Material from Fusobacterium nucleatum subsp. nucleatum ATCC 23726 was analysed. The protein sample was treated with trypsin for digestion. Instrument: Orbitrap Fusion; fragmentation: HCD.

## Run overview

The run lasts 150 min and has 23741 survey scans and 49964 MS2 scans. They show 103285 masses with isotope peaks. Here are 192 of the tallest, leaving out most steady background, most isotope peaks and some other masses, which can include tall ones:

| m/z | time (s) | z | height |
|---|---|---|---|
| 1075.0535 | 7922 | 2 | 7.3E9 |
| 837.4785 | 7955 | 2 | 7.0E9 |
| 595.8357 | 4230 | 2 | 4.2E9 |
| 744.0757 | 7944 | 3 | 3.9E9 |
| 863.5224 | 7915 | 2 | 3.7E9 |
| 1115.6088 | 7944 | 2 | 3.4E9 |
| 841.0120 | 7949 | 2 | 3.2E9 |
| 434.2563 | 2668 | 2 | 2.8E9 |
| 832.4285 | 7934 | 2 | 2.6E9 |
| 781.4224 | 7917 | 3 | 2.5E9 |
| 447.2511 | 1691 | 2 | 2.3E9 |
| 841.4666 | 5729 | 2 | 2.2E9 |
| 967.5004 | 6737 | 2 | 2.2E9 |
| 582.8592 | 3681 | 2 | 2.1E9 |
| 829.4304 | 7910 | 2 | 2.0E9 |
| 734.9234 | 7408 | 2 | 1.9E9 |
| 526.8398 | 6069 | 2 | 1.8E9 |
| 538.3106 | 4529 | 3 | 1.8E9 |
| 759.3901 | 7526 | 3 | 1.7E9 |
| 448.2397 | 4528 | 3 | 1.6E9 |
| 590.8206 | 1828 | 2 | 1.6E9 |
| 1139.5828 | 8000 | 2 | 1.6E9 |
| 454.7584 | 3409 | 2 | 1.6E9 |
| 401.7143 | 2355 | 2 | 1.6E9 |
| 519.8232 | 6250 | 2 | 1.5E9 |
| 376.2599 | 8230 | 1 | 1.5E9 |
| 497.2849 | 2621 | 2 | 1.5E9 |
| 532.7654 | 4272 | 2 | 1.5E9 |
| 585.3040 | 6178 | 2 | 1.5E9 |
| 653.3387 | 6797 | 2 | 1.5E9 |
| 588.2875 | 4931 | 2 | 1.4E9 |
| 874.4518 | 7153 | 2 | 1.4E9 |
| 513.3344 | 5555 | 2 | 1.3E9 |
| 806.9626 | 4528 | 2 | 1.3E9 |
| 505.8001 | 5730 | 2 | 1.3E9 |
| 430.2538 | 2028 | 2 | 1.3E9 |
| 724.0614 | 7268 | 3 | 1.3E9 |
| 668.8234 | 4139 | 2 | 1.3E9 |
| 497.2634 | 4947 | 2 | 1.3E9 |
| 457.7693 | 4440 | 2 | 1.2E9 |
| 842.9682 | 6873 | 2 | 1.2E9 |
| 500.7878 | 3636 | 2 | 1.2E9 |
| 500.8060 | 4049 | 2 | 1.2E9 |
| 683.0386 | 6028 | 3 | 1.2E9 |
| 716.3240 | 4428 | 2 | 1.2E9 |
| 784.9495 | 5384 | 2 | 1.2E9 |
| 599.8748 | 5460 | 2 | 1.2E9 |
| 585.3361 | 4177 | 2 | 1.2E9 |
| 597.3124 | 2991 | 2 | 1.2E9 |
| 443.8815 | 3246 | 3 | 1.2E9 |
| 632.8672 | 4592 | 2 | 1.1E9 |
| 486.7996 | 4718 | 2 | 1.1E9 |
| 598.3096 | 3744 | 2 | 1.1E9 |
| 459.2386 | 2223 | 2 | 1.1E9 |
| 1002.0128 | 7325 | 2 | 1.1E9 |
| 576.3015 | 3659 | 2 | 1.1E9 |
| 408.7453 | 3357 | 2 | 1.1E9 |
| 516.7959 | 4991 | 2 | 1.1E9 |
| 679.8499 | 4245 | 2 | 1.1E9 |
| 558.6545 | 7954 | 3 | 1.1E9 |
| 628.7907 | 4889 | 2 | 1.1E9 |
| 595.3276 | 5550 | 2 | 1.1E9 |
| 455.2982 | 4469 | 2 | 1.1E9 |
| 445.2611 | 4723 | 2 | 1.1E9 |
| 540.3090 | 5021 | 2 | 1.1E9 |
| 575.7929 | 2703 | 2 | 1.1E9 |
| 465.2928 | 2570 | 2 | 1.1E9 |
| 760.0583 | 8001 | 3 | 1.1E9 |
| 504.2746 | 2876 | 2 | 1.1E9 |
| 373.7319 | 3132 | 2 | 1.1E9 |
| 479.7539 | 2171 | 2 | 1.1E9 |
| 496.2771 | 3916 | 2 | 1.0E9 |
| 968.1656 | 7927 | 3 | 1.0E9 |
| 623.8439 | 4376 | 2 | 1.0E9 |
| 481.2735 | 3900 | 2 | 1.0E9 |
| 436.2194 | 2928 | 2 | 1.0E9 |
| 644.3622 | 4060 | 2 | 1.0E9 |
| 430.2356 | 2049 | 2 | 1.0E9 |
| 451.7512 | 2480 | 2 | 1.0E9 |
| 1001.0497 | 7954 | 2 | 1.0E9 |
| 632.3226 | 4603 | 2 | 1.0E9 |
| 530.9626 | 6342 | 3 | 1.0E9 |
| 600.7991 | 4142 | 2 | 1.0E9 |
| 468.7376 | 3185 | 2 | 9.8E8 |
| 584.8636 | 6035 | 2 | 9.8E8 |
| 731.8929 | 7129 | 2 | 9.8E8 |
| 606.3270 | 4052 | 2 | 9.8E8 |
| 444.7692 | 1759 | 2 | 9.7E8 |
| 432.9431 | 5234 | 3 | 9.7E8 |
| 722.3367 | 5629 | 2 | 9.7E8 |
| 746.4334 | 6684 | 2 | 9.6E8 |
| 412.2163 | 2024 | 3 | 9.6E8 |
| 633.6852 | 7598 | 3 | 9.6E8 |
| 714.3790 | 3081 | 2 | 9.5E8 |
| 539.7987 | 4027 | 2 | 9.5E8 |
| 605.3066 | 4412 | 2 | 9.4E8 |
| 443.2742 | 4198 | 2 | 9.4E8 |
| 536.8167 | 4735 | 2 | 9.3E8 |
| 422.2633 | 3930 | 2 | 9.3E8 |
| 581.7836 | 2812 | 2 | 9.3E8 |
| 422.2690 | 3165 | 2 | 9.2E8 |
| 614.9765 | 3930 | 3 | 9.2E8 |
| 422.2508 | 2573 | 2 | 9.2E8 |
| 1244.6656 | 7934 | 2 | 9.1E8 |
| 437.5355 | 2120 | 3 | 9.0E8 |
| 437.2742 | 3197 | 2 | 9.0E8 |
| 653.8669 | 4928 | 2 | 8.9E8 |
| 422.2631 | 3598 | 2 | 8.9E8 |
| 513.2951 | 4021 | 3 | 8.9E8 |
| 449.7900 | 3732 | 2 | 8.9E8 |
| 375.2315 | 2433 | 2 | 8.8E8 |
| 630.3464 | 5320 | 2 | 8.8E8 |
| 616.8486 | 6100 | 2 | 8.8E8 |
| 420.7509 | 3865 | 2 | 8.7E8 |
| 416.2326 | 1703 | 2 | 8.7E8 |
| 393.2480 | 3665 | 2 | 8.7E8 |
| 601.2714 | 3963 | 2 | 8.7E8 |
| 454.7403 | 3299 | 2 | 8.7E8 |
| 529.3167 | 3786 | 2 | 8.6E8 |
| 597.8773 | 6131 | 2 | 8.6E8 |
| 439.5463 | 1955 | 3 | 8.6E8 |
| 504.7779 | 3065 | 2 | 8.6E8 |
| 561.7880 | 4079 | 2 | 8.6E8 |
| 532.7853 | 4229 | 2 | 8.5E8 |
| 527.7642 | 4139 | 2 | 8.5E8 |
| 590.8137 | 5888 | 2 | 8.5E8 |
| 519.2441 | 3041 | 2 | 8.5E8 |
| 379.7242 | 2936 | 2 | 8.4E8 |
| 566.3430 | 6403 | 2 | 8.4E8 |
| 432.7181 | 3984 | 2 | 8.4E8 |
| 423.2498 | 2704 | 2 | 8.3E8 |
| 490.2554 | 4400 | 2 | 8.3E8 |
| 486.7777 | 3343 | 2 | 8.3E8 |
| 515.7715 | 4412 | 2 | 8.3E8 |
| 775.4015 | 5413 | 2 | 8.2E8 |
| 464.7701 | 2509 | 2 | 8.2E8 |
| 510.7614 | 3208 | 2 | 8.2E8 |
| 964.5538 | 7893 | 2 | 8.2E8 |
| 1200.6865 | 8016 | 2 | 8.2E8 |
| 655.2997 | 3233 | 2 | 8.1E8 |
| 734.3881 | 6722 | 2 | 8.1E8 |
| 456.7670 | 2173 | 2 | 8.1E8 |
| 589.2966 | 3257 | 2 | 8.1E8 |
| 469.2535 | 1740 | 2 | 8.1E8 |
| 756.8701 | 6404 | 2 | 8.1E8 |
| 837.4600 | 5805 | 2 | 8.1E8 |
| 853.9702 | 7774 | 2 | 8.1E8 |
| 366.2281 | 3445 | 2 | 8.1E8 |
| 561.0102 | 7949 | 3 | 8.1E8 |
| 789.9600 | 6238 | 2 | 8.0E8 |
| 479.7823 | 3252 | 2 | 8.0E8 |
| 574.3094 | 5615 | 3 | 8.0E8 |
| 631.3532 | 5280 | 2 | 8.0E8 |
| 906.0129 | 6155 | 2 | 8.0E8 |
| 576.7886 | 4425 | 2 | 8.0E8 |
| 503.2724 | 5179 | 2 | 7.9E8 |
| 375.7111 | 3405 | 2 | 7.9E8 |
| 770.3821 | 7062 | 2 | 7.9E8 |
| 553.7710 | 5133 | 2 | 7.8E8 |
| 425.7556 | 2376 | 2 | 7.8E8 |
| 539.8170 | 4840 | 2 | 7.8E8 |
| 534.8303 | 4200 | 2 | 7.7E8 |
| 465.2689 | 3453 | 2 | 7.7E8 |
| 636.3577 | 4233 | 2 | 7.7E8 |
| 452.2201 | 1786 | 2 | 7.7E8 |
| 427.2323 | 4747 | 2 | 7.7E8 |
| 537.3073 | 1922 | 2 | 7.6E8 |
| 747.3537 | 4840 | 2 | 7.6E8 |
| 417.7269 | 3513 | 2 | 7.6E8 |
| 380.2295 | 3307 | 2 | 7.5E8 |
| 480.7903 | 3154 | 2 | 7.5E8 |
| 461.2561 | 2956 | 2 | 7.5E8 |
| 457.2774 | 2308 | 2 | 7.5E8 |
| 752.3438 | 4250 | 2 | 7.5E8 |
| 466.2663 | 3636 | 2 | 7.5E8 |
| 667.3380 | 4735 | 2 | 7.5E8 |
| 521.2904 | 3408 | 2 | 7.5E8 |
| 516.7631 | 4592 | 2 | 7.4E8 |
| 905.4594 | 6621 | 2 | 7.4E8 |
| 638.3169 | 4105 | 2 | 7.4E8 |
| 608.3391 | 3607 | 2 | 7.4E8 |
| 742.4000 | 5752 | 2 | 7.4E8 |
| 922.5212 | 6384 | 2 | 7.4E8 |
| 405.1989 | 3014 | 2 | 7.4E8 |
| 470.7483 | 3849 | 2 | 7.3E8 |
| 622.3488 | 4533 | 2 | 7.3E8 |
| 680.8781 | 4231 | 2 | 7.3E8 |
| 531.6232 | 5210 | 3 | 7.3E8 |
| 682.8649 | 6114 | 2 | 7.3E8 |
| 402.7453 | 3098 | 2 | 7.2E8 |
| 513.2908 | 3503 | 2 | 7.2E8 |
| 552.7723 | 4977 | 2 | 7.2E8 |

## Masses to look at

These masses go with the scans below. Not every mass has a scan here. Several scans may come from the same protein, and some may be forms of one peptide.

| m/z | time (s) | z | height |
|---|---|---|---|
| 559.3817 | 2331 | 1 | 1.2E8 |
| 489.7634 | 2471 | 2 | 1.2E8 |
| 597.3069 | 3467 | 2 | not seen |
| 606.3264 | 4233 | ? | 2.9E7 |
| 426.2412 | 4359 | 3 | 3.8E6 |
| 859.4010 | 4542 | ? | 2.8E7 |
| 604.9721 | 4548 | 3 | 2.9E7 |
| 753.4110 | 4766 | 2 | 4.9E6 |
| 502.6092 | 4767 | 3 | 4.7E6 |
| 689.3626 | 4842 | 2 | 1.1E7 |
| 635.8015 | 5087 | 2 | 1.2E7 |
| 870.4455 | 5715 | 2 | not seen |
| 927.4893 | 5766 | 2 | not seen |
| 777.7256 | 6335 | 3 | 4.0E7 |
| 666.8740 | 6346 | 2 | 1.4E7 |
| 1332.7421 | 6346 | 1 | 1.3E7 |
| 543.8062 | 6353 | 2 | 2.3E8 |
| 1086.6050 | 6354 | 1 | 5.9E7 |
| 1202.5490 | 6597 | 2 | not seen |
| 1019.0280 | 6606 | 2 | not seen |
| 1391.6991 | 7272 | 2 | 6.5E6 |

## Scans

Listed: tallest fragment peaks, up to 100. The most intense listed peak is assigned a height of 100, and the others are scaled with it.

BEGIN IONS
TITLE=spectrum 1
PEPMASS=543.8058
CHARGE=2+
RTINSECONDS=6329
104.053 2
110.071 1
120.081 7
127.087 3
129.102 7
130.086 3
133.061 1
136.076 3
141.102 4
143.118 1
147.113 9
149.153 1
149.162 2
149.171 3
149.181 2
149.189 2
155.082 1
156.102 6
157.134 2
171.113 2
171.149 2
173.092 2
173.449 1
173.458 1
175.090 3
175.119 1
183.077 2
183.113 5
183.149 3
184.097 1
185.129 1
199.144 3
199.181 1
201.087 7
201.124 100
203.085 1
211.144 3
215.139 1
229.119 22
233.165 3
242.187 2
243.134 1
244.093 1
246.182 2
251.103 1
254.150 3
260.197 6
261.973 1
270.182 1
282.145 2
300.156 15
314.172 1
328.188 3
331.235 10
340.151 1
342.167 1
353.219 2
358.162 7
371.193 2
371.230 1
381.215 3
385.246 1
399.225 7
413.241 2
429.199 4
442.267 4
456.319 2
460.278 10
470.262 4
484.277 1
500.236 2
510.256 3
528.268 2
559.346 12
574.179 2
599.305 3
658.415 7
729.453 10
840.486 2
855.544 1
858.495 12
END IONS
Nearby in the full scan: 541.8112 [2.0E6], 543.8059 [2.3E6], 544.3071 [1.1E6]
Ion assignments:
ion	m/z
y1	147.113
y2	260.197
y3	331.235
y4	460.278
y5	559.346
y6	658.415
y7	729.453
y8	858.495
b2	229.119
b3	358.162
b4	429.199
b5	528.268
y1-H2O	129.102
y1-NH3	130.086
y2-H2O	242.187
y4-H2O	442.267
y8-H2O	840.486
b3-H2O	340.151
b5-H2O	510.256
a2	201.124
AV-CO internal	143.118
AL-CO internal	157.134
AV internal	171.113
VV-CO internal	171.149
EA-CO internal	173.092
EA-H2O internal	183.077
AL internal	185.129
VV internal	199.144
EA internal	201.087
IE-CO internal	215.139
IE internal	243.134
AVV internal	270.182
EAV-H2O internal	282.145
EAV internal	300.156
IEA internal	314.172
VVE internal	328.188
EAVV internal	399.225
IEAV internal	413.241
Sequence: DIEAVVEALK
Certainty: 0.99

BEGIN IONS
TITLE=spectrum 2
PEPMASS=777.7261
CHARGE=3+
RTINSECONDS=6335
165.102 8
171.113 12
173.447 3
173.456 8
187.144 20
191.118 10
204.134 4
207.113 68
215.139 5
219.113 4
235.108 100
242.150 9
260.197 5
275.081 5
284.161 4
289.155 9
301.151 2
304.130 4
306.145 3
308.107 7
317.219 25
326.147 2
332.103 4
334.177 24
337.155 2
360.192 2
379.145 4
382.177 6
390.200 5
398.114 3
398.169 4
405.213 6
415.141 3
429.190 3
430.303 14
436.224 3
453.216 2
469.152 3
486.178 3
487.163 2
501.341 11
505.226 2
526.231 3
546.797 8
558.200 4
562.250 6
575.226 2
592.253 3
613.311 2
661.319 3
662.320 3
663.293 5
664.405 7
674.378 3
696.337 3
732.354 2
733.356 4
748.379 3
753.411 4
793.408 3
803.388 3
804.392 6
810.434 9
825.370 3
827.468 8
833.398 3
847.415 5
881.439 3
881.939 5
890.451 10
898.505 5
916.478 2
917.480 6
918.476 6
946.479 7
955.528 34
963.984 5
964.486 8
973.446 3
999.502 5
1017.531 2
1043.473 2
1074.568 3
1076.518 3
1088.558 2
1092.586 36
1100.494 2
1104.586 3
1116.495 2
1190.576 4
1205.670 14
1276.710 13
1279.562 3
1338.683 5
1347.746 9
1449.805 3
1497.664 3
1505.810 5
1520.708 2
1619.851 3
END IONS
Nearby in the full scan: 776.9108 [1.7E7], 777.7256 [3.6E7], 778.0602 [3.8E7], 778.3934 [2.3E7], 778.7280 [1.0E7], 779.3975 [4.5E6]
Ion assignments:
ion	m/z
y2	260.197
y3	317.219
y4	430.303
y5	501.341
y6	664.405
y7	827.468
y8	898.505
y9	955.528
y10	1092.586
y10(2+)	546.797
y11	1205.670
y12	1276.710
y13	1347.746
y13(2+)	674.378
y15	1505.810
y15(2+)	753.411
y16	1619.851
y16(2+)	810.434
y17(2+)	890.451
y18(2+)	963.984
y19(2+)	999.502
b2	235.108
b3	334.177
b4	405.213
y17-H2O(2+)	881.439
y17-NH3(2+)	881.939
a2	207.113
AV internal	171.113
AF-CO internal	191.118
AF internal	219.113
AVA internal	242.150
C(cam)N internal	275.081
GTAA internal	301.151
FC(cam) internal	308.107
C(cam)NG internal	332.103
AFC(cam) internal	379.145
AYY internal	398.169
HGAY internal	429.190
y18(2+) isotope	964.486
Sequence: YAVAFC(cam)NGTAALHGAYYALGLK
Certainty: 0.99

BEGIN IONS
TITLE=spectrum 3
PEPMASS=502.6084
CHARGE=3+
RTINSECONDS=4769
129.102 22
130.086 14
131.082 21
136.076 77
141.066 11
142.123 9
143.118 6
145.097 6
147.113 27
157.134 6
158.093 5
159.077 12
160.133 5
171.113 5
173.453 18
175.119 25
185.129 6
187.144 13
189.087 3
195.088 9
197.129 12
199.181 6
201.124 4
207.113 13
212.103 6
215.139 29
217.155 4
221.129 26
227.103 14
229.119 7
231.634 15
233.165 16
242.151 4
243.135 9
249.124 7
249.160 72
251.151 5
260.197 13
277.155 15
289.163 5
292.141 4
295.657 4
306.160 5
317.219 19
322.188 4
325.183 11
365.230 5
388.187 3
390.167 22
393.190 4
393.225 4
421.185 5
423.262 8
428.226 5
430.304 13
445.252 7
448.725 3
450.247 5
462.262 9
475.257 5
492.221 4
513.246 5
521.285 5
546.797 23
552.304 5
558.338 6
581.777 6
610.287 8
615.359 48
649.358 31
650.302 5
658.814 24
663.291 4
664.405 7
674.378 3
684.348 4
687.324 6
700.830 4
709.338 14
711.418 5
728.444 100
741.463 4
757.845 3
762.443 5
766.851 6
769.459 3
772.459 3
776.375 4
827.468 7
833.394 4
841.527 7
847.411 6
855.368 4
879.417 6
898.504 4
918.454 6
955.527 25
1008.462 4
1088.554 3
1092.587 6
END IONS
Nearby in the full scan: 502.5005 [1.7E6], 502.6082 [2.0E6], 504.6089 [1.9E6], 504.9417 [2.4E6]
Against scan 2, the neutral mass is about 825.35 Da lighter. The peaks in common include that scan's y4, y6, y7, y8, y9, y10, y10(2+) and y13(2+).
Ion assignments:
ion	m/z
y1	147.113
y2	260.197
y3	317.219
y4	430.304
y6	664.405
y7	827.468
y8	898.504
y9	955.527
y10	1092.587
y10(2+)	546.797
y13(2+)	674.378
b2	159.077
y1-H2O	129.102
y1-NH3	130.086
b2-H2O	141.066
b3-H2O	212.103
b7-H2O(2+)	295.657
a2	131.082
ALG internal	242.151
ALH internal	322.188
AALH internal	393.225
Y immonium	136.076
Sequence: GTAALHGAYYALGLK
Certainty: 0.99

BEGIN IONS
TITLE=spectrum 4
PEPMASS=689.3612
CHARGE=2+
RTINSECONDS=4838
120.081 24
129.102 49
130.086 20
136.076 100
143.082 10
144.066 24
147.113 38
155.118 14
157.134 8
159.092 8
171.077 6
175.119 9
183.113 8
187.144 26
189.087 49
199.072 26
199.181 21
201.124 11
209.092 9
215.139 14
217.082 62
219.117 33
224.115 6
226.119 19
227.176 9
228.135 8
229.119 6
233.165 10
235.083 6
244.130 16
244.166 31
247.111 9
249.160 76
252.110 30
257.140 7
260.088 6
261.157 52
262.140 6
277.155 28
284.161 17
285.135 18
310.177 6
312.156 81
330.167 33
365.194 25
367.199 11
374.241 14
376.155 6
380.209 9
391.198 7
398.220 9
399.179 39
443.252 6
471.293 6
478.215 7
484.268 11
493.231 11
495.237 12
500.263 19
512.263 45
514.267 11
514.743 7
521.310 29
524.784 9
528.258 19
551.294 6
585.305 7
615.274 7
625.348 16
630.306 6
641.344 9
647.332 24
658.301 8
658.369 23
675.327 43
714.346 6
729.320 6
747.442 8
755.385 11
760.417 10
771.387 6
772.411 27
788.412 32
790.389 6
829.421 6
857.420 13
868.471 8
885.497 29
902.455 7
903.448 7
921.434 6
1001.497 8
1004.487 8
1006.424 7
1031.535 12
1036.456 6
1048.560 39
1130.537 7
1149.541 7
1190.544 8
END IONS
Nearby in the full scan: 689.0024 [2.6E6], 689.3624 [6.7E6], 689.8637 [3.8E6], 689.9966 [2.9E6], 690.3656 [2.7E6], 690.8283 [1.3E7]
Ion assignments:
ion	m/z
y1	147.113
y2	261.157
y3	374.241
y4	521.310
y5	658.369
y6	772.411
y7	885.497
y7(2+)	443.252
y8	1048.560
y8(2+)	524.784
b2	217.082
b3	330.167
b4	493.231
b7	857.420
b8	1004.487
y1-H2O	129.102
y1-NH3	130.086
y2-NH3	244.130
y5-NH3	641.344
y6-NH3	755.385
y7-NH3	868.471
y8-NH3	1031.535
b2-H2O	199.072
b3-H2O	312.156
a2	189.087
a7	829.421
TI-CO internal	187.144
TI internal	215.139
NH-CO internal	224.115
LN internal	228.135
IY-CO internal	249.160
NH internal	252.110
HF-CO internal	257.140
IY internal	277.155
HF internal	285.135
LNH internal	365.194
YLN internal	391.198
HFI internal	398.220
NHF internal	399.179
LNHF internal	512.263
YLNH internal	528.258
F immonium	120.081
Y immonium	136.076
Sequence: DTIYLNHFINK
Certainty: 0.99

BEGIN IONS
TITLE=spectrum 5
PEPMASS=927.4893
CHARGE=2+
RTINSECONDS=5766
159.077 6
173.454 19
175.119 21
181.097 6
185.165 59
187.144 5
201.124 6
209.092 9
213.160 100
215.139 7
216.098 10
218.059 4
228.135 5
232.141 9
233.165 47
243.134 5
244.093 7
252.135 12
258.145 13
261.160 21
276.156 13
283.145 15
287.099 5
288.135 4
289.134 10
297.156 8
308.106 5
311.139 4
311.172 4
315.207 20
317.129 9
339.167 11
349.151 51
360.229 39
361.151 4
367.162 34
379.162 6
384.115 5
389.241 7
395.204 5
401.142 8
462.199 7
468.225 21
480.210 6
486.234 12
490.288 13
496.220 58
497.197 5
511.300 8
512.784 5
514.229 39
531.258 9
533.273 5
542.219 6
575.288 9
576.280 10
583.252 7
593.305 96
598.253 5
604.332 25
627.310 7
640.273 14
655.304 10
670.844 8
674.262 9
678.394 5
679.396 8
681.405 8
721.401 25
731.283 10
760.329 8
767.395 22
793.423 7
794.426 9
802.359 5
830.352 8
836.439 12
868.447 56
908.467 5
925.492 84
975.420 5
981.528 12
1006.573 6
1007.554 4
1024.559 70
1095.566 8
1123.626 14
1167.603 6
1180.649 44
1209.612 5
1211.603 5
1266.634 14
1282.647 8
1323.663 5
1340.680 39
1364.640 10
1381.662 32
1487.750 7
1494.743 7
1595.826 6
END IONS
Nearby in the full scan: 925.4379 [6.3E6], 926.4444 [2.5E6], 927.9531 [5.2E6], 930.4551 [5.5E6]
Ion assignments:
ion	m/z
y2	276.156
y3	389.241
y4	490.288
y5	604.332
y6	767.395
y7	868.447
y8	981.528
y9	1095.566
y10	1209.612
y11	1266.634
y12	1381.662
y13	1494.743
b2	213.160
b3	360.229
y2-H2O	258.145
y12-NH3	1364.640
a2	185.165
N(deam)GN internal	287.099
TYN-H2O internal	361.151
TYN internal	379.162
N(deam)GNN internal	401.142
TYNT internal	480.210
Sequence: VLFIN(deam)GNNITYNTIEK
Certainty: 0.99

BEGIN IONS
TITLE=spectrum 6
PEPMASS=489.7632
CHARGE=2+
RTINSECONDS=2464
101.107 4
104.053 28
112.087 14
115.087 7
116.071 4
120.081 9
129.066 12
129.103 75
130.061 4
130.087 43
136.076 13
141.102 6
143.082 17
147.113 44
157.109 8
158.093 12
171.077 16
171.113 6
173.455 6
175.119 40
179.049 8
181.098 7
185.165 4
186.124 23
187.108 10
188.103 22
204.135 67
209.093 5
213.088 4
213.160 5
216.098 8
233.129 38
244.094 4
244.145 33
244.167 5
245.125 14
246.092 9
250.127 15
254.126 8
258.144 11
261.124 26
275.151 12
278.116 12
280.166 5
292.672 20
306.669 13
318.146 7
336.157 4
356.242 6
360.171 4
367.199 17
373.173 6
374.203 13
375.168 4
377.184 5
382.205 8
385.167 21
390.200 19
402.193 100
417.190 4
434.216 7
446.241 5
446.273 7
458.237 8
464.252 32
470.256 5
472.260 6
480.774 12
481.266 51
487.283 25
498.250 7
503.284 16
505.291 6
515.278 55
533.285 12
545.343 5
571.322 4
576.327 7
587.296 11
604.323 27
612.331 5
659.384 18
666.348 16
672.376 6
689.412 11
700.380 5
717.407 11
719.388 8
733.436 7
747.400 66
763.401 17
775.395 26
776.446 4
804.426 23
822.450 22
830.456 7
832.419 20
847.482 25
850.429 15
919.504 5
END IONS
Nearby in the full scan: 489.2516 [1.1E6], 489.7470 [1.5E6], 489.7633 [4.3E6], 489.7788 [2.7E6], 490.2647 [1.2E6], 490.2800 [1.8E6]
Ion assignments:
ion	m/z
y1	147.113
y2	204.135
y3	367.199
y4	464.252
y6	733.436
y7	847.482
b2	246.092
b3	402.193
b4	515.278
b4(2+)	258.144
b5	612.331
b5(2+)	306.669
b6	775.395
b7	832.419
y1-H2O	129.103
y1-NH3	130.087
y2-H2O	186.124
y2-NH3	187.108
y4-H2O	446.241
y7-NH3	830.456
b3-NH3	385.167
b4-NH3	498.250
a4	487.283
a6	747.400
a7	804.426
PYG internal	318.146
K immonium	101.107
M immonium	104.053
R-NH3 immonium	112.087
Y immonium	136.076
Sequence: MNRIPYGK
Certainty: 0.99
Probable second peptide in the scan: RYNVAISR/2 at m/z 489.78, with y1 175.119, b3 434.216, y4 446.273, b4 533.285, y5 545.343, b5 604.323, y6 659.384, b6 717.407, y7 822.450

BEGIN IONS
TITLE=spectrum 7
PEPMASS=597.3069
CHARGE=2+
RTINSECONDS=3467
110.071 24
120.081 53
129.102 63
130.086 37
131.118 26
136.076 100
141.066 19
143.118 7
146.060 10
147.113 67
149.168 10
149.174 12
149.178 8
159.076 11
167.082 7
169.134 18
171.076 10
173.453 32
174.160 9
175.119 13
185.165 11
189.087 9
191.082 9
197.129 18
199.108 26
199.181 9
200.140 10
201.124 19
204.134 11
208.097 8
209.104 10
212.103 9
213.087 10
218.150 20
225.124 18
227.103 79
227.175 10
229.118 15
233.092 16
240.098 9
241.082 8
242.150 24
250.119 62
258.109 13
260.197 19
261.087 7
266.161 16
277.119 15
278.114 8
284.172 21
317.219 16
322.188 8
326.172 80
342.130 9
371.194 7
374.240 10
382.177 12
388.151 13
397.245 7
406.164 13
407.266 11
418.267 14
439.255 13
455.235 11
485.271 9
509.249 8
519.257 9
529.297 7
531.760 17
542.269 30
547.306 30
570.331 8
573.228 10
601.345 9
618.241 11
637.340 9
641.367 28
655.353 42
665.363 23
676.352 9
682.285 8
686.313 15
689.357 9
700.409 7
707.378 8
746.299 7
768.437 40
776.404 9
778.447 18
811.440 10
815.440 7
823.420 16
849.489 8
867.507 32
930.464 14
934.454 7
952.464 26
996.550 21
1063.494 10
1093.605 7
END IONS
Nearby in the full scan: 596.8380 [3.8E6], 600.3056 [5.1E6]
Ion assignments:
ion	m/z
y1	147.113
y2	218.150
y3	317.219
y4	418.267
y5	547.306
y6	676.352
y7	823.420
y8	952.464
b2	242.150
b3	371.194
y1-H2O	129.102
y1-NH3	130.086
y2-H2O	200.140
y2-NH3	201.124
y5-H2O	529.297
y8-H2O	934.454
y9-NH3	1063.494
y9-H2O(2+)	531.760
b2-NH3	225.124
EFE-H2O internal	388.151
EFE internal	406.164
F immonium	120.081
Sequence: IQEFEETVAK
Certainty: 0.99
Probable second peptide in the scan: VPEVLLSGNHK/2 at m/z 596.84, with b2 197.129, y2 284.172, b3 326.172, y4 455.235, y5 542.269, y6 655.353, y7 768.437, y8 867.507, y9 996.550, y10 1093.605

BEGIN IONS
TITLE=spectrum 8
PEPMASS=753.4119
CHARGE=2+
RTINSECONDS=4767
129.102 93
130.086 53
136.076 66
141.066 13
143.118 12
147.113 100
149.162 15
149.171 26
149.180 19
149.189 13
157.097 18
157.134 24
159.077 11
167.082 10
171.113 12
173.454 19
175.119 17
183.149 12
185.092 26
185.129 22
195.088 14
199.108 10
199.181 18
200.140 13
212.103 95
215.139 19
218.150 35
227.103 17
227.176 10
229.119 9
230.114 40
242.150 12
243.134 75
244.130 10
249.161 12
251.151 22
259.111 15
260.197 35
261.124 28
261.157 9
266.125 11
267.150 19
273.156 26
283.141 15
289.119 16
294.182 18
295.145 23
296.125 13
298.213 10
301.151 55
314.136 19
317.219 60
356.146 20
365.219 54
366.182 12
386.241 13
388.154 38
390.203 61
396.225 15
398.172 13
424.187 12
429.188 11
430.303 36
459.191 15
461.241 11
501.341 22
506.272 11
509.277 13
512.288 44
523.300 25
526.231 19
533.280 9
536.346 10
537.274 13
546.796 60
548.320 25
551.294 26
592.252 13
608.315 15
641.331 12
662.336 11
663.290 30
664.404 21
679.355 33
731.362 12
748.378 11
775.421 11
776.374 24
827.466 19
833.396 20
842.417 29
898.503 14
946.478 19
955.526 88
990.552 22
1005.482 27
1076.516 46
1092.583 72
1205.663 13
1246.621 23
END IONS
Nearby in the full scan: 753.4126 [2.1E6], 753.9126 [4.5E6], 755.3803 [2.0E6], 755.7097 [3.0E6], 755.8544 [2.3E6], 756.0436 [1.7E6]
The same neutral mass as scan 3, in a different charge state and at about the same time. Recurring here: scan 3's y3, y4, y6, y7, y8, y9, y10 and y10(2+).
Ion assignments:
ion	m/z
y1	147.113
y2	260.197
y3	317.219
y4	430.303
y5	501.341
y6	664.404
y7	827.466
y8	898.503
y9	955.526
y10	1092.583
y10(2+)	546.796
y11	1205.663
b2	159.077
b3	230.114
b4	301.151
b6	551.294
b7	608.315
b8	679.355
b9	842.417
b10	1005.482
b11	1076.516
b13	1246.621
y1-H2O	129.102
y1-NH3	130.086
b2-H2O	141.066
b3-H2O	212.103
b4-H2O	283.141
b5-H2O	396.225
b6-H2O	533.280
a4	273.156
a6	523.300
LG-CO internal	143.118
AL-CO internal	157.134
LG internal	171.113
AL internal	185.129
HG internal	195.088
ALG internal	242.150
TAA internal	244.130
LH internal	251.151
HGA internal	266.125
AYY internal	398.172
HGAY internal	429.188
Y immonium	136.076
Sequence: GTAALHGAYYALGLK
Certainty: 0.99

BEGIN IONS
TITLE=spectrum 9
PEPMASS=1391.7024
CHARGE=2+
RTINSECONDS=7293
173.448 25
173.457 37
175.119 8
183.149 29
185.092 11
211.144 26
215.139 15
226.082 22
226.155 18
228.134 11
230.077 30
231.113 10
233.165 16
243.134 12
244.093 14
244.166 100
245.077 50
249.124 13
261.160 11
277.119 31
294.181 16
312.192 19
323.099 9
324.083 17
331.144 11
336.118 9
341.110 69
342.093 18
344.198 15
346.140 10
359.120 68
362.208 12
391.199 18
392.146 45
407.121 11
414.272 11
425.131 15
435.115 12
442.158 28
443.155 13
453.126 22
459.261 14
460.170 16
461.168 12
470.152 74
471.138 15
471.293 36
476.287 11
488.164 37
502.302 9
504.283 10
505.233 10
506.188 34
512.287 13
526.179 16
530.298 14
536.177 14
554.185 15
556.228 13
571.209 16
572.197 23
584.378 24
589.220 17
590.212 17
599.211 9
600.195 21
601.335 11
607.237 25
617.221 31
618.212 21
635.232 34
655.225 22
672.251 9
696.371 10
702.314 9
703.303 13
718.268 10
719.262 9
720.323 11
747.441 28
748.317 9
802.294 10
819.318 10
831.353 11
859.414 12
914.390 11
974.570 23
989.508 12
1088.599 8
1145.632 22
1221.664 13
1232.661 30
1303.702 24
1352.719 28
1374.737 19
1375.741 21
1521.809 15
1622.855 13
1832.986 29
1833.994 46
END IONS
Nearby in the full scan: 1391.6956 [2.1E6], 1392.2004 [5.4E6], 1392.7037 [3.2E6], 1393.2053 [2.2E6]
Ion assignments:
ion	m/z
y2	244.166
y4	414.272
y5	471.293
y6	584.378
y7	747.441
y10	974.570
y12	1145.632
y13	1232.661
y14	1303.702
y15	1374.737
y16	1521.809
y17	1622.855
y19	1832.986
b2	244.093
b3	359.120
b4	488.164
b5	635.232
b6	748.317
y2-H2O	226.155
b2-H2O	226.082
b3-H2O	341.110
b3-NH3	342.093
b4-H2O	470.152
b4-NH3	471.138
b5-H2O	617.221
b7-H2O	831.353
a4	460.170
a5	607.237
a6	720.323
GGL internal	228.134
TPI-H2O internal	294.181
TPI internal	312.192
FIT-H2O internal	344.198
FIT internal	362.208
TFAA internal	391.199
DEF internal	392.146
PITF internal	459.261
DEFI internal	505.233
NDEF internal	506.188
PITFA internal	530.298
PITFAA internal	601.335
y15 isotope	1375.741
y19 isotope	1833.994
Sequence: ENDEFITTPITFAASGNGGLYLGGIPK
Certainty: 0.99

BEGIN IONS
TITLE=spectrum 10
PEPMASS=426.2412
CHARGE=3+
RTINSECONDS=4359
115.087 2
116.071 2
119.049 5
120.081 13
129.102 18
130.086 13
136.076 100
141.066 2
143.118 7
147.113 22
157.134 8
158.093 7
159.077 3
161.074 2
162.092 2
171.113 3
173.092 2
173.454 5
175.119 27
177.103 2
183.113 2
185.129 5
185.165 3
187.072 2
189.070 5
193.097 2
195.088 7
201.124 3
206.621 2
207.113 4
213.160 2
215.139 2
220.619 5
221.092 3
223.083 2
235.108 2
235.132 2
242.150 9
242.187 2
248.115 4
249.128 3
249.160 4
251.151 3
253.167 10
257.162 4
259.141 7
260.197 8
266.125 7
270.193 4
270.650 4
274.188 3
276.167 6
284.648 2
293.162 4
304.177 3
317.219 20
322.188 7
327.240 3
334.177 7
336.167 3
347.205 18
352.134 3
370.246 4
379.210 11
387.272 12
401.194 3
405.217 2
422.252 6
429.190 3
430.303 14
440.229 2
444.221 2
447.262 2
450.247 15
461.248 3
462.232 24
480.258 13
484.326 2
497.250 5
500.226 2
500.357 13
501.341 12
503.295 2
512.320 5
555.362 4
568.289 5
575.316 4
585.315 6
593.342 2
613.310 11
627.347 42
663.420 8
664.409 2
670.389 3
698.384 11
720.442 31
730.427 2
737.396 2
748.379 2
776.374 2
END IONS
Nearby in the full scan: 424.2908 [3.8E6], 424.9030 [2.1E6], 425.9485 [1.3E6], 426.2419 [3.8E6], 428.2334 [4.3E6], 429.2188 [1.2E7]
Compared with scan 3, this peptide measures about 229.10 Da lighter. Shared peaks include scan 3's y1, y2, y3, y4 and y6.
Ion assignments:
ion	m/z
y1	147.113
y2	260.197
y3	317.219
y4	430.303
y5	501.341
y6	664.409
b2	185.129
b3	322.188
b4	379.210
b5	450.247
b6	613.310
b7	776.374
y1-H2O	129.102
y1-NH3	130.086
y2-H2O	242.187
b3-H2O	304.177
a2	157.134
a5	422.252
a6	585.315
a7	748.379
ALG internal	242.150
HGA internal	266.125
YALG internal	405.217
HGAY internal	429.190
Y immonium	136.076
Sequence: ALHGAYYALGLK
Certainty: 0.99

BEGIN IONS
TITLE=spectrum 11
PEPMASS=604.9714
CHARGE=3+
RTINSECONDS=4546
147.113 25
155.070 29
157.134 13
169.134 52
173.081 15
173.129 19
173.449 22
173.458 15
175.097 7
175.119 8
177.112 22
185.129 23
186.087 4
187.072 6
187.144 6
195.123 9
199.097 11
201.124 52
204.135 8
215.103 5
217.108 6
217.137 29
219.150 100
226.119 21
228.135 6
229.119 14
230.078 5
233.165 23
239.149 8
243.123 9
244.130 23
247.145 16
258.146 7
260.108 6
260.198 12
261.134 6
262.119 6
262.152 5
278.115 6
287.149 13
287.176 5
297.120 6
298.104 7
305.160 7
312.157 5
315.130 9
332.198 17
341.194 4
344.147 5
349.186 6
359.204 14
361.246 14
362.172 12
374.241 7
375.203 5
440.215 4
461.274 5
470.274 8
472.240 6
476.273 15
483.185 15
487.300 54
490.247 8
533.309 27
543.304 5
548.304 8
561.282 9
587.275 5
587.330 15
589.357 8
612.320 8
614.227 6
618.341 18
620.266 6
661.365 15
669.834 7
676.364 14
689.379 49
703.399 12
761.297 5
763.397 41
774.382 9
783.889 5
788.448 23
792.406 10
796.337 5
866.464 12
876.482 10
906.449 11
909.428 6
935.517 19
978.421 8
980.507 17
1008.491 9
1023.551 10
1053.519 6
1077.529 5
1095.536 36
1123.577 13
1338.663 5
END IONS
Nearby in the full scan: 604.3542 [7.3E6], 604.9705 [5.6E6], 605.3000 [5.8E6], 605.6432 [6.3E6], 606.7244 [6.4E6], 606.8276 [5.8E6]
Ion assignments:
ion	m/z
y1	147.113
y2	260.198
y3	361.246
y4	476.273
y5	589.357
y6	703.399
y7	866.464
y8	980.507
y9	1095.536
y10(2+)	612.320
y11	1338.663
y11(2+)	669.834
y13(2+)	783.889
b2	247.145
b3	362.172
y9-H2O	1077.529
a2	219.150
DID internal	344.147
DIDK internal	472.240
Sequence: FVDIDKN(deam)NYNIDTIK
Certainty: 0.95
Other contenders: FVDIDKNN(deam)YNIDTIK 0.05
The fragments leave the site open.

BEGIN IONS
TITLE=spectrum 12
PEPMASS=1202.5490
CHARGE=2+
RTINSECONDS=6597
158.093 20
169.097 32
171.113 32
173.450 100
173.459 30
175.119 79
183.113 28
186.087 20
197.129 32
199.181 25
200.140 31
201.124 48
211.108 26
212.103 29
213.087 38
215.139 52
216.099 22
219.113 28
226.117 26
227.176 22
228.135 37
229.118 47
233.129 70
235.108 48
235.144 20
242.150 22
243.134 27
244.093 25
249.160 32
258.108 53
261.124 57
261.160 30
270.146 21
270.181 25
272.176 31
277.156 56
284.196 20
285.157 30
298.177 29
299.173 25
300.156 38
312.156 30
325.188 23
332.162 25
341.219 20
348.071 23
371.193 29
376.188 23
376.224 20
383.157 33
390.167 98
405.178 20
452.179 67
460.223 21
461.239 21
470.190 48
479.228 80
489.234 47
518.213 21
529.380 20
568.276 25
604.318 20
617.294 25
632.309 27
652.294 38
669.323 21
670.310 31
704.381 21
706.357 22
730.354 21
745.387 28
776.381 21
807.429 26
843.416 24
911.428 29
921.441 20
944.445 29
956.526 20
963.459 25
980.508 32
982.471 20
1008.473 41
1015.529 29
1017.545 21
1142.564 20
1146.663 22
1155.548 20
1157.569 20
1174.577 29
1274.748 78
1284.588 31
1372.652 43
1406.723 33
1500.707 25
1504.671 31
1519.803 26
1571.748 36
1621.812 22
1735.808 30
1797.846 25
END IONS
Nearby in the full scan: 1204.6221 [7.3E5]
Ion assignments: none
Sequence: no reliable match

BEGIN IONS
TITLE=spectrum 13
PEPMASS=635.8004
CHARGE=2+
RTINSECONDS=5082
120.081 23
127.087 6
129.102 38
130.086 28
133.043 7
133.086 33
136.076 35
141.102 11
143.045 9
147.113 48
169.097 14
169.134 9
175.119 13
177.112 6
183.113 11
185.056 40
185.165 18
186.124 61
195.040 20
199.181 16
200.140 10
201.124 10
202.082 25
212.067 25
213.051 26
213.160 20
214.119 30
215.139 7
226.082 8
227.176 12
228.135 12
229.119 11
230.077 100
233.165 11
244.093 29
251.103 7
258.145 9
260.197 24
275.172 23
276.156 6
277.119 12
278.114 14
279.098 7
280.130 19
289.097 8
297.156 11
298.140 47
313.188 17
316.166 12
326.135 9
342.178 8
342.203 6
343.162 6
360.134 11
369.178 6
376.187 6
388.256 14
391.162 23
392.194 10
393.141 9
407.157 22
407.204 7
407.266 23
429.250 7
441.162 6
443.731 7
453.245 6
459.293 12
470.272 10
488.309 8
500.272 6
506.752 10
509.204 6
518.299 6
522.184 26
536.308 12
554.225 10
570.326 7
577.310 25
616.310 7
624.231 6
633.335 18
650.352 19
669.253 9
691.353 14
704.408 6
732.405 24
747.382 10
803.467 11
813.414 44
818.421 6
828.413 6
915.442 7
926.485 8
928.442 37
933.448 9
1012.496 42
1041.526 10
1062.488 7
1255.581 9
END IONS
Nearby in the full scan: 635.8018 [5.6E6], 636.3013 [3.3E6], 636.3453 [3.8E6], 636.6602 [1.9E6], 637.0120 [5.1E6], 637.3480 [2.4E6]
Ion assignments:
ion	m/z
y1	147.113
y2	260.197
y3	407.266
y4	536.308
y5	650.352
y6	813.414
y7	928.442
y8	1041.526
b2	230.077
b3	343.162
y1-H2O	129.102
y1-NH3	130.086
y4-H2O	518.299
b2-H2O	212.067
b2-NH3	213.051
b3-NH3	326.135
b4-NH3	441.162
a2	202.082
NEF internal	391.162
DYN internal	393.141
YNE internal	407.157
DYNE internal	522.184
YNEF internal	554.225
F immonium	120.081
Y immonium	136.076
Sequence: DNLDYNEFIK
Certainty: 0.99

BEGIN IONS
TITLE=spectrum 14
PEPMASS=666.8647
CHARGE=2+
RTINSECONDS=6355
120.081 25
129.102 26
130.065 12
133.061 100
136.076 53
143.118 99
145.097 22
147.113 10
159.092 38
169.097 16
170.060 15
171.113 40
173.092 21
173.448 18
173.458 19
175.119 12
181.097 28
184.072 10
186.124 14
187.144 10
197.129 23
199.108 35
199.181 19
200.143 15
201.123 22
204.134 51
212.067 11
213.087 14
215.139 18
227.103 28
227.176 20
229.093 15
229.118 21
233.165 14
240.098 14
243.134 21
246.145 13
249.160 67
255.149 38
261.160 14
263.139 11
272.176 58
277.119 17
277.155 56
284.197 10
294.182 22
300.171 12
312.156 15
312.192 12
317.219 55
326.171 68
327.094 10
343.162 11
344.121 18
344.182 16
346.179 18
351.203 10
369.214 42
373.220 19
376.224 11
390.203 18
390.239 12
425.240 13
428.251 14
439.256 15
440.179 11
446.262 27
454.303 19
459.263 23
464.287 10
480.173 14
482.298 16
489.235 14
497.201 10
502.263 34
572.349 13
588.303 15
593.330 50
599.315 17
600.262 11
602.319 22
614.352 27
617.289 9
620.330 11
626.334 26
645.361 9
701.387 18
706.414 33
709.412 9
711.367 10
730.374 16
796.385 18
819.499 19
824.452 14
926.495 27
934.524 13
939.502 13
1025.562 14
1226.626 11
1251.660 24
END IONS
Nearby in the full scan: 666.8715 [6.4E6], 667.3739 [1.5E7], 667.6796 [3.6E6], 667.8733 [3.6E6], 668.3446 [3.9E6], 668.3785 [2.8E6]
Ion assignments:
ion	m/z
y1	147.113
y2	204.134
y3	317.219
y4	446.262
y5	593.330
y6	706.414
y7	819.499
y8	934.524
b2	171.113
y1-H2O	129.102
y2-H2O	186.124
y4-H2O	428.251
b5-NH3	497.201
a2	143.118
F immonium	120.081
Sequence: GLNNDLLFELGK
Certainty: 0.99

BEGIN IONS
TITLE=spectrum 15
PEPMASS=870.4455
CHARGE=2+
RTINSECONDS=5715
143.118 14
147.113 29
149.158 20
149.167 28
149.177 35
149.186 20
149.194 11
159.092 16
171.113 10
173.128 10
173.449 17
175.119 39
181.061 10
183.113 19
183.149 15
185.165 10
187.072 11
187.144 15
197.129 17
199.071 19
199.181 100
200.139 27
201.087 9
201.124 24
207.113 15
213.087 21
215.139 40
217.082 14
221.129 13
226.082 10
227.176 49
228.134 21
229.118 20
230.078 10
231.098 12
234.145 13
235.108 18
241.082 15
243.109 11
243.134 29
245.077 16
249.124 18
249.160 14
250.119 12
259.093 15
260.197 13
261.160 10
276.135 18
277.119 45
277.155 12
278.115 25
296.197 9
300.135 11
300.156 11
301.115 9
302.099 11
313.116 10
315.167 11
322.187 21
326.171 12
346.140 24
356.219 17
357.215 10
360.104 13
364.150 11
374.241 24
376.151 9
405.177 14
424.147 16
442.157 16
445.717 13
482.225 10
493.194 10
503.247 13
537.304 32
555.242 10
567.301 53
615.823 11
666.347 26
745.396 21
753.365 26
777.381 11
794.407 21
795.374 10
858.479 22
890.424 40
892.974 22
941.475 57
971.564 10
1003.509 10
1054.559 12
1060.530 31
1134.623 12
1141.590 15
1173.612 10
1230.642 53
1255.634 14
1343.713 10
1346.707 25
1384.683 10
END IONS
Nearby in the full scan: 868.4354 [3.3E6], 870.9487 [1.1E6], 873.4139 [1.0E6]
Ion assignments:
ion	m/z
y1	147.113
y2	260.197
y3	374.241
y4	537.304
y5	666.347
y6	794.407
y7	941.475
y8	1054.559
y9	1141.590
y10	1255.634
y11	1384.683
b2	227.176
b3	356.219
y3-NH3	357.215
y6-NH3	777.381
a2	199.181
NSI internal	315.167
FQE internal	405.177
Sequence: IIEENSIFQEYNIK
Certainty: 0.99
Probable second peptide in the scan: ESFEIADDEVEIGLGIHGEPGTHR/3 at m/z 869.74, with y1 175.119, b2 217.082, b3 364.150, b4 493.194, y5 567.301, y7 753.365, y8 890.424, y9 1003.509, y10 1060.530, y11 1173.612, y12 1230.642, y13 1343.713

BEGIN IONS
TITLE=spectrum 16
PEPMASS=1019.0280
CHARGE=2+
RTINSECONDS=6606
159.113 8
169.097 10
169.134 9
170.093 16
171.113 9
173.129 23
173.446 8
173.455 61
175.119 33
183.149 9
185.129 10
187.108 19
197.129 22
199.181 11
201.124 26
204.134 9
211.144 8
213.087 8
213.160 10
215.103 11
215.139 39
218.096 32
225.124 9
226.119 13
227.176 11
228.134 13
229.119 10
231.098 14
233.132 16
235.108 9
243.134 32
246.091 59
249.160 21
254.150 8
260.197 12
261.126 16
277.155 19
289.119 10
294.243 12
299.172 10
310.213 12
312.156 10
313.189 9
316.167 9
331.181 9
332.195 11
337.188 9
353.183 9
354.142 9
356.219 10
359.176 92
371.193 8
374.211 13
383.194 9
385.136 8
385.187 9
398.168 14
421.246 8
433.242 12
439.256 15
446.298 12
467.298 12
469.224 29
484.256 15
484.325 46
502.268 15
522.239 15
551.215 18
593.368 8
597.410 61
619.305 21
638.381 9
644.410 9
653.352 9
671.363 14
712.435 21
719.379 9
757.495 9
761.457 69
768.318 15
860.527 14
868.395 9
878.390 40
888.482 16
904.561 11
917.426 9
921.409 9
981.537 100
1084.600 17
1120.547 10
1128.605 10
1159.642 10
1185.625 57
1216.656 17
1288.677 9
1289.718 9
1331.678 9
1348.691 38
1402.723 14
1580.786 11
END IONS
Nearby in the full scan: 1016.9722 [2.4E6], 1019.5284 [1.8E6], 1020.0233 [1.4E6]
Ion assignments:
ion	m/z
y2	260.197
y4	446.298
y5	593.368
y7	761.457
y8	860.527
y11	1159.642
y12	1216.656
y13	1331.678
y14	1402.723
b2	246.091
b3	359.176
b4	522.239
a2	218.096
a3	331.181
DVP internal	312.156
PAF internal	316.167
DVPA internal	383.194
PAFSV internal	502.268
Sequence: NMIYIADGPSDVPAFSVIK
Certainty: 0.90

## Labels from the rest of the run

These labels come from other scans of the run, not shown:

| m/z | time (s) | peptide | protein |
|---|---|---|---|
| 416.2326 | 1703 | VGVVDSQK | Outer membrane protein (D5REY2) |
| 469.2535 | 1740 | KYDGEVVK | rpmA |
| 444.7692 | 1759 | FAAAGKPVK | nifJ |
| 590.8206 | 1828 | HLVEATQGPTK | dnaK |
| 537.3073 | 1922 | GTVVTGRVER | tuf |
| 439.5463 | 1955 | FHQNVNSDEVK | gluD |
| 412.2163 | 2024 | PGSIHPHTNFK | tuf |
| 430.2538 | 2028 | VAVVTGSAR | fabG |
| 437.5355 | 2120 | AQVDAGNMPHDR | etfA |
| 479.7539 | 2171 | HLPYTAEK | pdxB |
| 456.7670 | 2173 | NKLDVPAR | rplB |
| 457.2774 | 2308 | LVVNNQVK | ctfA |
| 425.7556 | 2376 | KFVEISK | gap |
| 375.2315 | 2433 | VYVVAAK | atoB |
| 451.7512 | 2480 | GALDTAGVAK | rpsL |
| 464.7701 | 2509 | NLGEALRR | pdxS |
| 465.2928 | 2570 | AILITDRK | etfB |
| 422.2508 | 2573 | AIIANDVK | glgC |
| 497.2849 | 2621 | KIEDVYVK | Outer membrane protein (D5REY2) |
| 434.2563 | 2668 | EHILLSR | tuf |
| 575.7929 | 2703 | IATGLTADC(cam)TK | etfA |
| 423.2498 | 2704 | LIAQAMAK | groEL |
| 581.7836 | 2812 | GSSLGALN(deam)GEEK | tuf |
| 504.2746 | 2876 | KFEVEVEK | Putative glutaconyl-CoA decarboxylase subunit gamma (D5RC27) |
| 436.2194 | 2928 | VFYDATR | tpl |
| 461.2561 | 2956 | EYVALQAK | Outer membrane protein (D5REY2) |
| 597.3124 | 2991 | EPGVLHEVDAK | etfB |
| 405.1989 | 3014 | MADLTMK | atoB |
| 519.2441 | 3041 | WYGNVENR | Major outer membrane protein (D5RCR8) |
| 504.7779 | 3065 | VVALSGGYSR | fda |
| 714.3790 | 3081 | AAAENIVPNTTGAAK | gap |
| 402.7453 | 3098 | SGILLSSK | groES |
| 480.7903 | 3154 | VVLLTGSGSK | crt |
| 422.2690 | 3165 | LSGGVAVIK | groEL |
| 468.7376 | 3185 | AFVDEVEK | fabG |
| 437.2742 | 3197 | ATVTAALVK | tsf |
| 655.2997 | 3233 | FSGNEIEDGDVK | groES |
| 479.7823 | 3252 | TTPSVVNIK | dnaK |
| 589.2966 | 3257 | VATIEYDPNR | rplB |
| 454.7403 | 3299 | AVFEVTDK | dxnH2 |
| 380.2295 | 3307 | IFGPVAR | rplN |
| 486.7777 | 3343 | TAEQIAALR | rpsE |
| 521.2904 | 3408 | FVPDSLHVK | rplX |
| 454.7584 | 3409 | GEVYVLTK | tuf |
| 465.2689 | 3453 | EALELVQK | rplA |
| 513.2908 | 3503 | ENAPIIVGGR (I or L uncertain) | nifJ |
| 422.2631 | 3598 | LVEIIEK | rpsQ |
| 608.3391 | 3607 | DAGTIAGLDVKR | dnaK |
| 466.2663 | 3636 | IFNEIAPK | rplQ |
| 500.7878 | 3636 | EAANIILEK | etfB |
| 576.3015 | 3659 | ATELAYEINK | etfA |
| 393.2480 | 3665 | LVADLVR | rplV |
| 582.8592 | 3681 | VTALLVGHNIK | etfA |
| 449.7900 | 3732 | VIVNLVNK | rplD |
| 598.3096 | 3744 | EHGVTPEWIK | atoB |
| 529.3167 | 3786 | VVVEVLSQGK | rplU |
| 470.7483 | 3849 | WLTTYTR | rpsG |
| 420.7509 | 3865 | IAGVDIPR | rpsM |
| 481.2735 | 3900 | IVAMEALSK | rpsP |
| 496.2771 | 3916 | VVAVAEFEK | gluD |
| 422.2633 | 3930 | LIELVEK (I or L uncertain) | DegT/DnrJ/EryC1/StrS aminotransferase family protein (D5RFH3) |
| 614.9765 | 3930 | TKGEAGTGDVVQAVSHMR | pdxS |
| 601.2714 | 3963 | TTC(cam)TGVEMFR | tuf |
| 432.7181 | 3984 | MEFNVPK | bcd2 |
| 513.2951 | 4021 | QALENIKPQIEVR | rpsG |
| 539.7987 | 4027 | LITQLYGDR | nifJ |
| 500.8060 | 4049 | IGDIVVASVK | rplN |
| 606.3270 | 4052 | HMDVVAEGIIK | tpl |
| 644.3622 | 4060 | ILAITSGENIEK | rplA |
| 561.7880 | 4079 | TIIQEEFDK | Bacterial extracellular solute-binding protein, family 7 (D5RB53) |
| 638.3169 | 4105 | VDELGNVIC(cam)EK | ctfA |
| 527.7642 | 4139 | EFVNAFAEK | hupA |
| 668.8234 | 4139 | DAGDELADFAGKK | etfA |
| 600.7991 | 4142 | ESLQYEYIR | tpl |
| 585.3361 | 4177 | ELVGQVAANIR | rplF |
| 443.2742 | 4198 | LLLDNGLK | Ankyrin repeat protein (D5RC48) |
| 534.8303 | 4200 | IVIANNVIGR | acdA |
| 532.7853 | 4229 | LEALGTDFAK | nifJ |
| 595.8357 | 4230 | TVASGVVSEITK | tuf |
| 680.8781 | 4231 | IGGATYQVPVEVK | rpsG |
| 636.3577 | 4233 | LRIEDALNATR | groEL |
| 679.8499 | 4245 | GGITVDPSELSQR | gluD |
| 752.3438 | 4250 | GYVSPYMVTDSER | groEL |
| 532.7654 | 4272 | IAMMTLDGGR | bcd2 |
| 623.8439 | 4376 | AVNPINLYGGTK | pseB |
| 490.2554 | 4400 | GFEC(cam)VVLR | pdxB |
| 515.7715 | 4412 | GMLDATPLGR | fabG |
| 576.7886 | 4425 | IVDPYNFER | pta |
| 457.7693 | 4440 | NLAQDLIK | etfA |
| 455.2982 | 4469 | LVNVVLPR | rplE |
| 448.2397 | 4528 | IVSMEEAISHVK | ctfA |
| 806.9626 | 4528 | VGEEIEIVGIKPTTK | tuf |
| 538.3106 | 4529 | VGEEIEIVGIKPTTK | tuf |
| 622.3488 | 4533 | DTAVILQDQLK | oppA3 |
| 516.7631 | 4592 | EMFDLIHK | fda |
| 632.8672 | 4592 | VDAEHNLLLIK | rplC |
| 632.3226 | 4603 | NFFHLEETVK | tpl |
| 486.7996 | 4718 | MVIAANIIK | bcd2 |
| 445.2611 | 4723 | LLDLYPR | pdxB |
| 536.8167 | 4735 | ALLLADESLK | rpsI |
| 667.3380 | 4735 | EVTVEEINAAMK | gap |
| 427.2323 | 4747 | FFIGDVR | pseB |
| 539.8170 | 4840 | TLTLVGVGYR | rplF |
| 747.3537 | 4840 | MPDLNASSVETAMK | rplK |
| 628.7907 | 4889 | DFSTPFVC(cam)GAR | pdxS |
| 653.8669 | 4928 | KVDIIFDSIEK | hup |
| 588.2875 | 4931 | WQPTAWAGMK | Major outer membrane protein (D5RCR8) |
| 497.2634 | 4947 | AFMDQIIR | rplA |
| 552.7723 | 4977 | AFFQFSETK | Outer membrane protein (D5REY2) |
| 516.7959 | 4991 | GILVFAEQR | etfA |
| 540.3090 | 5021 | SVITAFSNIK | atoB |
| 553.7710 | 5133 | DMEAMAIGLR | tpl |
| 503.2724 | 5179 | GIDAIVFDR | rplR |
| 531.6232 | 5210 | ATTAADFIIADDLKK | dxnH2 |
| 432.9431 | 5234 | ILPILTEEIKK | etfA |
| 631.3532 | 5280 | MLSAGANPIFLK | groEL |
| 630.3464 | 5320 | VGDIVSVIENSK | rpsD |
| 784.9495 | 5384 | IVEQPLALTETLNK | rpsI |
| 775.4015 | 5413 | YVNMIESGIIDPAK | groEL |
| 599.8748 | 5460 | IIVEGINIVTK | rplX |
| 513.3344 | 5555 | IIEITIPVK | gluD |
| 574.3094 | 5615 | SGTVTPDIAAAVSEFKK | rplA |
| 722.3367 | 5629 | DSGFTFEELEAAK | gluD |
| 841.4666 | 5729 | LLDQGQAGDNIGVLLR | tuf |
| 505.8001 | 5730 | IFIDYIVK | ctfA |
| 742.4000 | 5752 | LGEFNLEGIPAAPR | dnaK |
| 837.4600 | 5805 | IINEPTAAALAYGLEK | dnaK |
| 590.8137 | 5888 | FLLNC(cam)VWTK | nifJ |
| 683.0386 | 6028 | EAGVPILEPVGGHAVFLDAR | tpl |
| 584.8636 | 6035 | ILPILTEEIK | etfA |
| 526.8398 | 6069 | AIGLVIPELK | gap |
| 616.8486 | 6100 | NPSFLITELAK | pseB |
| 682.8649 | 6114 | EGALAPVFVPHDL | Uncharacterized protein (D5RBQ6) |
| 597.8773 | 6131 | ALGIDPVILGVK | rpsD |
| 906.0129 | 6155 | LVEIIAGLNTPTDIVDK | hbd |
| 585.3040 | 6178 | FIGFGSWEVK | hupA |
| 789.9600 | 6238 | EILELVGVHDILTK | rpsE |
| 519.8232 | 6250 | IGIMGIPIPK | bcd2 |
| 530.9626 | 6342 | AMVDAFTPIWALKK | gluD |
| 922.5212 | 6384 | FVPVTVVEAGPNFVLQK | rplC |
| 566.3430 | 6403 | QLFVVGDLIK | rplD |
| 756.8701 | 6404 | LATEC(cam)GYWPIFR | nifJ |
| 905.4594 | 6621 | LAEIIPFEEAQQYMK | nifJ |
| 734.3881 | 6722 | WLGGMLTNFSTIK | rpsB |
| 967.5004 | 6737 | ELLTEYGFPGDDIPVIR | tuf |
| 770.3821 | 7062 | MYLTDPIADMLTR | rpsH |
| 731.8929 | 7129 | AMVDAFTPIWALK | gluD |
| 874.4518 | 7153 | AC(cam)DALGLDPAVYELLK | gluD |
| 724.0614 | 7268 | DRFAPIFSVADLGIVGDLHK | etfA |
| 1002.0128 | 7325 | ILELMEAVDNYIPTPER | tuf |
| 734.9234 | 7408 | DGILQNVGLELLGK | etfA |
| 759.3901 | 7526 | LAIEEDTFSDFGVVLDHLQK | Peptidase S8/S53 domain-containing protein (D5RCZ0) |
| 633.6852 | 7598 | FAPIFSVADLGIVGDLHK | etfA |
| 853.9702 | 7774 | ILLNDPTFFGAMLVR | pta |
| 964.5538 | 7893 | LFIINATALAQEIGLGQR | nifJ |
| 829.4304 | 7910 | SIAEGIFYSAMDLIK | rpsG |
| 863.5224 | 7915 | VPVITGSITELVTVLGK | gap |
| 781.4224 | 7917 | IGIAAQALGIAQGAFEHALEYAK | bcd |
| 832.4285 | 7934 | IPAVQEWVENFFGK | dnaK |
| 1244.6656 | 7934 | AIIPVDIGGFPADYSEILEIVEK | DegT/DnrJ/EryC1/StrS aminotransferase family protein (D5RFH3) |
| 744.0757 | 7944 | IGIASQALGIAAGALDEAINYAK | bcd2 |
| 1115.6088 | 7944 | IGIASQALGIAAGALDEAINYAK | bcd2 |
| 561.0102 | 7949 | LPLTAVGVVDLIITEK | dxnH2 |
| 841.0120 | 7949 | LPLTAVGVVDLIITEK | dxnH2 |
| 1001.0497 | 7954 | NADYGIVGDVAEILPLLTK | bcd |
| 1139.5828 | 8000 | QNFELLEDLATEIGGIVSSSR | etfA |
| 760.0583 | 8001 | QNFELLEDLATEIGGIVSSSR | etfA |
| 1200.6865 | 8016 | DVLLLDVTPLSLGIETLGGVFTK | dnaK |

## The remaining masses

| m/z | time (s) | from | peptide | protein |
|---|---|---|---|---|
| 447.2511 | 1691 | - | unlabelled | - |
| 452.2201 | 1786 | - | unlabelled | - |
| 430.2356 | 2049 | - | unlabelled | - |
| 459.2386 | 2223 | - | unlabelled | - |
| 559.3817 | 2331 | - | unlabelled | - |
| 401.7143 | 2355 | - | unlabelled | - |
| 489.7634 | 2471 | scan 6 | MNRIPYGK | pseC |
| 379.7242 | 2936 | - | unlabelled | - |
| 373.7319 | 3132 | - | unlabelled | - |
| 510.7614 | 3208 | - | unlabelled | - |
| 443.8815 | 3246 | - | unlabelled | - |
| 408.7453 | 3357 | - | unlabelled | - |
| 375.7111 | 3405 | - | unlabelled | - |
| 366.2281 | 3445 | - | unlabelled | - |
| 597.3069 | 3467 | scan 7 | IQEFEETVAK | pseC |
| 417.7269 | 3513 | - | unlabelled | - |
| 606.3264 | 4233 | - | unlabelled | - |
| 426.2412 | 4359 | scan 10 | ALHGAYYALGLK | pseC |
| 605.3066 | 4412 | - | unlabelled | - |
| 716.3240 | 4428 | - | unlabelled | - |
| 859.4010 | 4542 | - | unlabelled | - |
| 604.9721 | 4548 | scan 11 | FVDIDKN(deam)NYNIDTIK (site uncertain) | pseC |
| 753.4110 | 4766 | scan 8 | GTAALHGAYYALGLK | pseC |
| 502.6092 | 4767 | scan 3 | GTAALHGAYYALGLK | pseC |
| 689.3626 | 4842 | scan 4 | DTIYLNHFINK | Haloacid dehalogenase-like hydrolase (D5R9Y0) |
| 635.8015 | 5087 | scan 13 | DNLDYNEFIK | Uncharacterized protein (D5RE42) |
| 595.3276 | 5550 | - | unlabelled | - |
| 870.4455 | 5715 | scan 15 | IIEENSIFQEYNIK | Haloacid dehalogenase-like hydrolase (D5R9Y0) |
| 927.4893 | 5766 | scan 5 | VLFIN(deam)GNNITYNTIEK | Uncharacterized protein (D5RE42) |
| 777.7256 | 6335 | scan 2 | YAVAFC(cam)NGTAALHGAYYALGLK | pseC |
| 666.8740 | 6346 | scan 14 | GLNNDLLFELGK | Haloacid dehalogenase-like hydrolase (D5R9Y0) |
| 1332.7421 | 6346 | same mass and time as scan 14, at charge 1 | GLNNDLLFELGK | Haloacid dehalogenase-like hydrolase (D5R9Y0) |
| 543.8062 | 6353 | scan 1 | DIEAVVEALK | pseC |
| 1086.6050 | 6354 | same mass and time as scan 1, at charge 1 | DIEAVVEALK | pseC |
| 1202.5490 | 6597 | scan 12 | unlabelled | - |
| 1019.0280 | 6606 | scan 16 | NMIYIADGPSDVPAFSVIK | Haloacid dehalogenase-like hydrolase (D5R9Y0) |
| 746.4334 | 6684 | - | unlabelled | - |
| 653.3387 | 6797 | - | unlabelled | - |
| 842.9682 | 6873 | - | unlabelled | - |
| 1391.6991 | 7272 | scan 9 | ENDEFITTPITFAASGNGGLYLGGIPK | pseC |
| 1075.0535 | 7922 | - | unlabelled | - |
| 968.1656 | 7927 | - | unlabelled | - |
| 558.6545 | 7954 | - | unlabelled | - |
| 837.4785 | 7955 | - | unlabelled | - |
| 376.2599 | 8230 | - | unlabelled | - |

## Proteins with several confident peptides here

- Scans 1, 2, 3, 6, 7, 8, 9, 10 and 11: 8 peptides of UDP-4-keto-6-deoxy-N-acetylglucosamine 4-aminotransferase (pseC, D5RFF7). These scans cover residues 1-8, 15-24, 34-43 and 49-112 of its 400 residues.
- Scans 4, 14, 15 and 16: 4 peptides of Haloacid dehalogenase-like hydrolase (HMPREF0397_0015, D5R9Y0). These scans cover residues 57-67, 75-86, 104-117 and 206-224 of its 303 residues.
- Scans 5 and 13: 2 peptides of Uncharacterized protein (HMPREF0397_1477, D5RE42). These scans cover residues 122-131 and 152-167 of its 224 residues.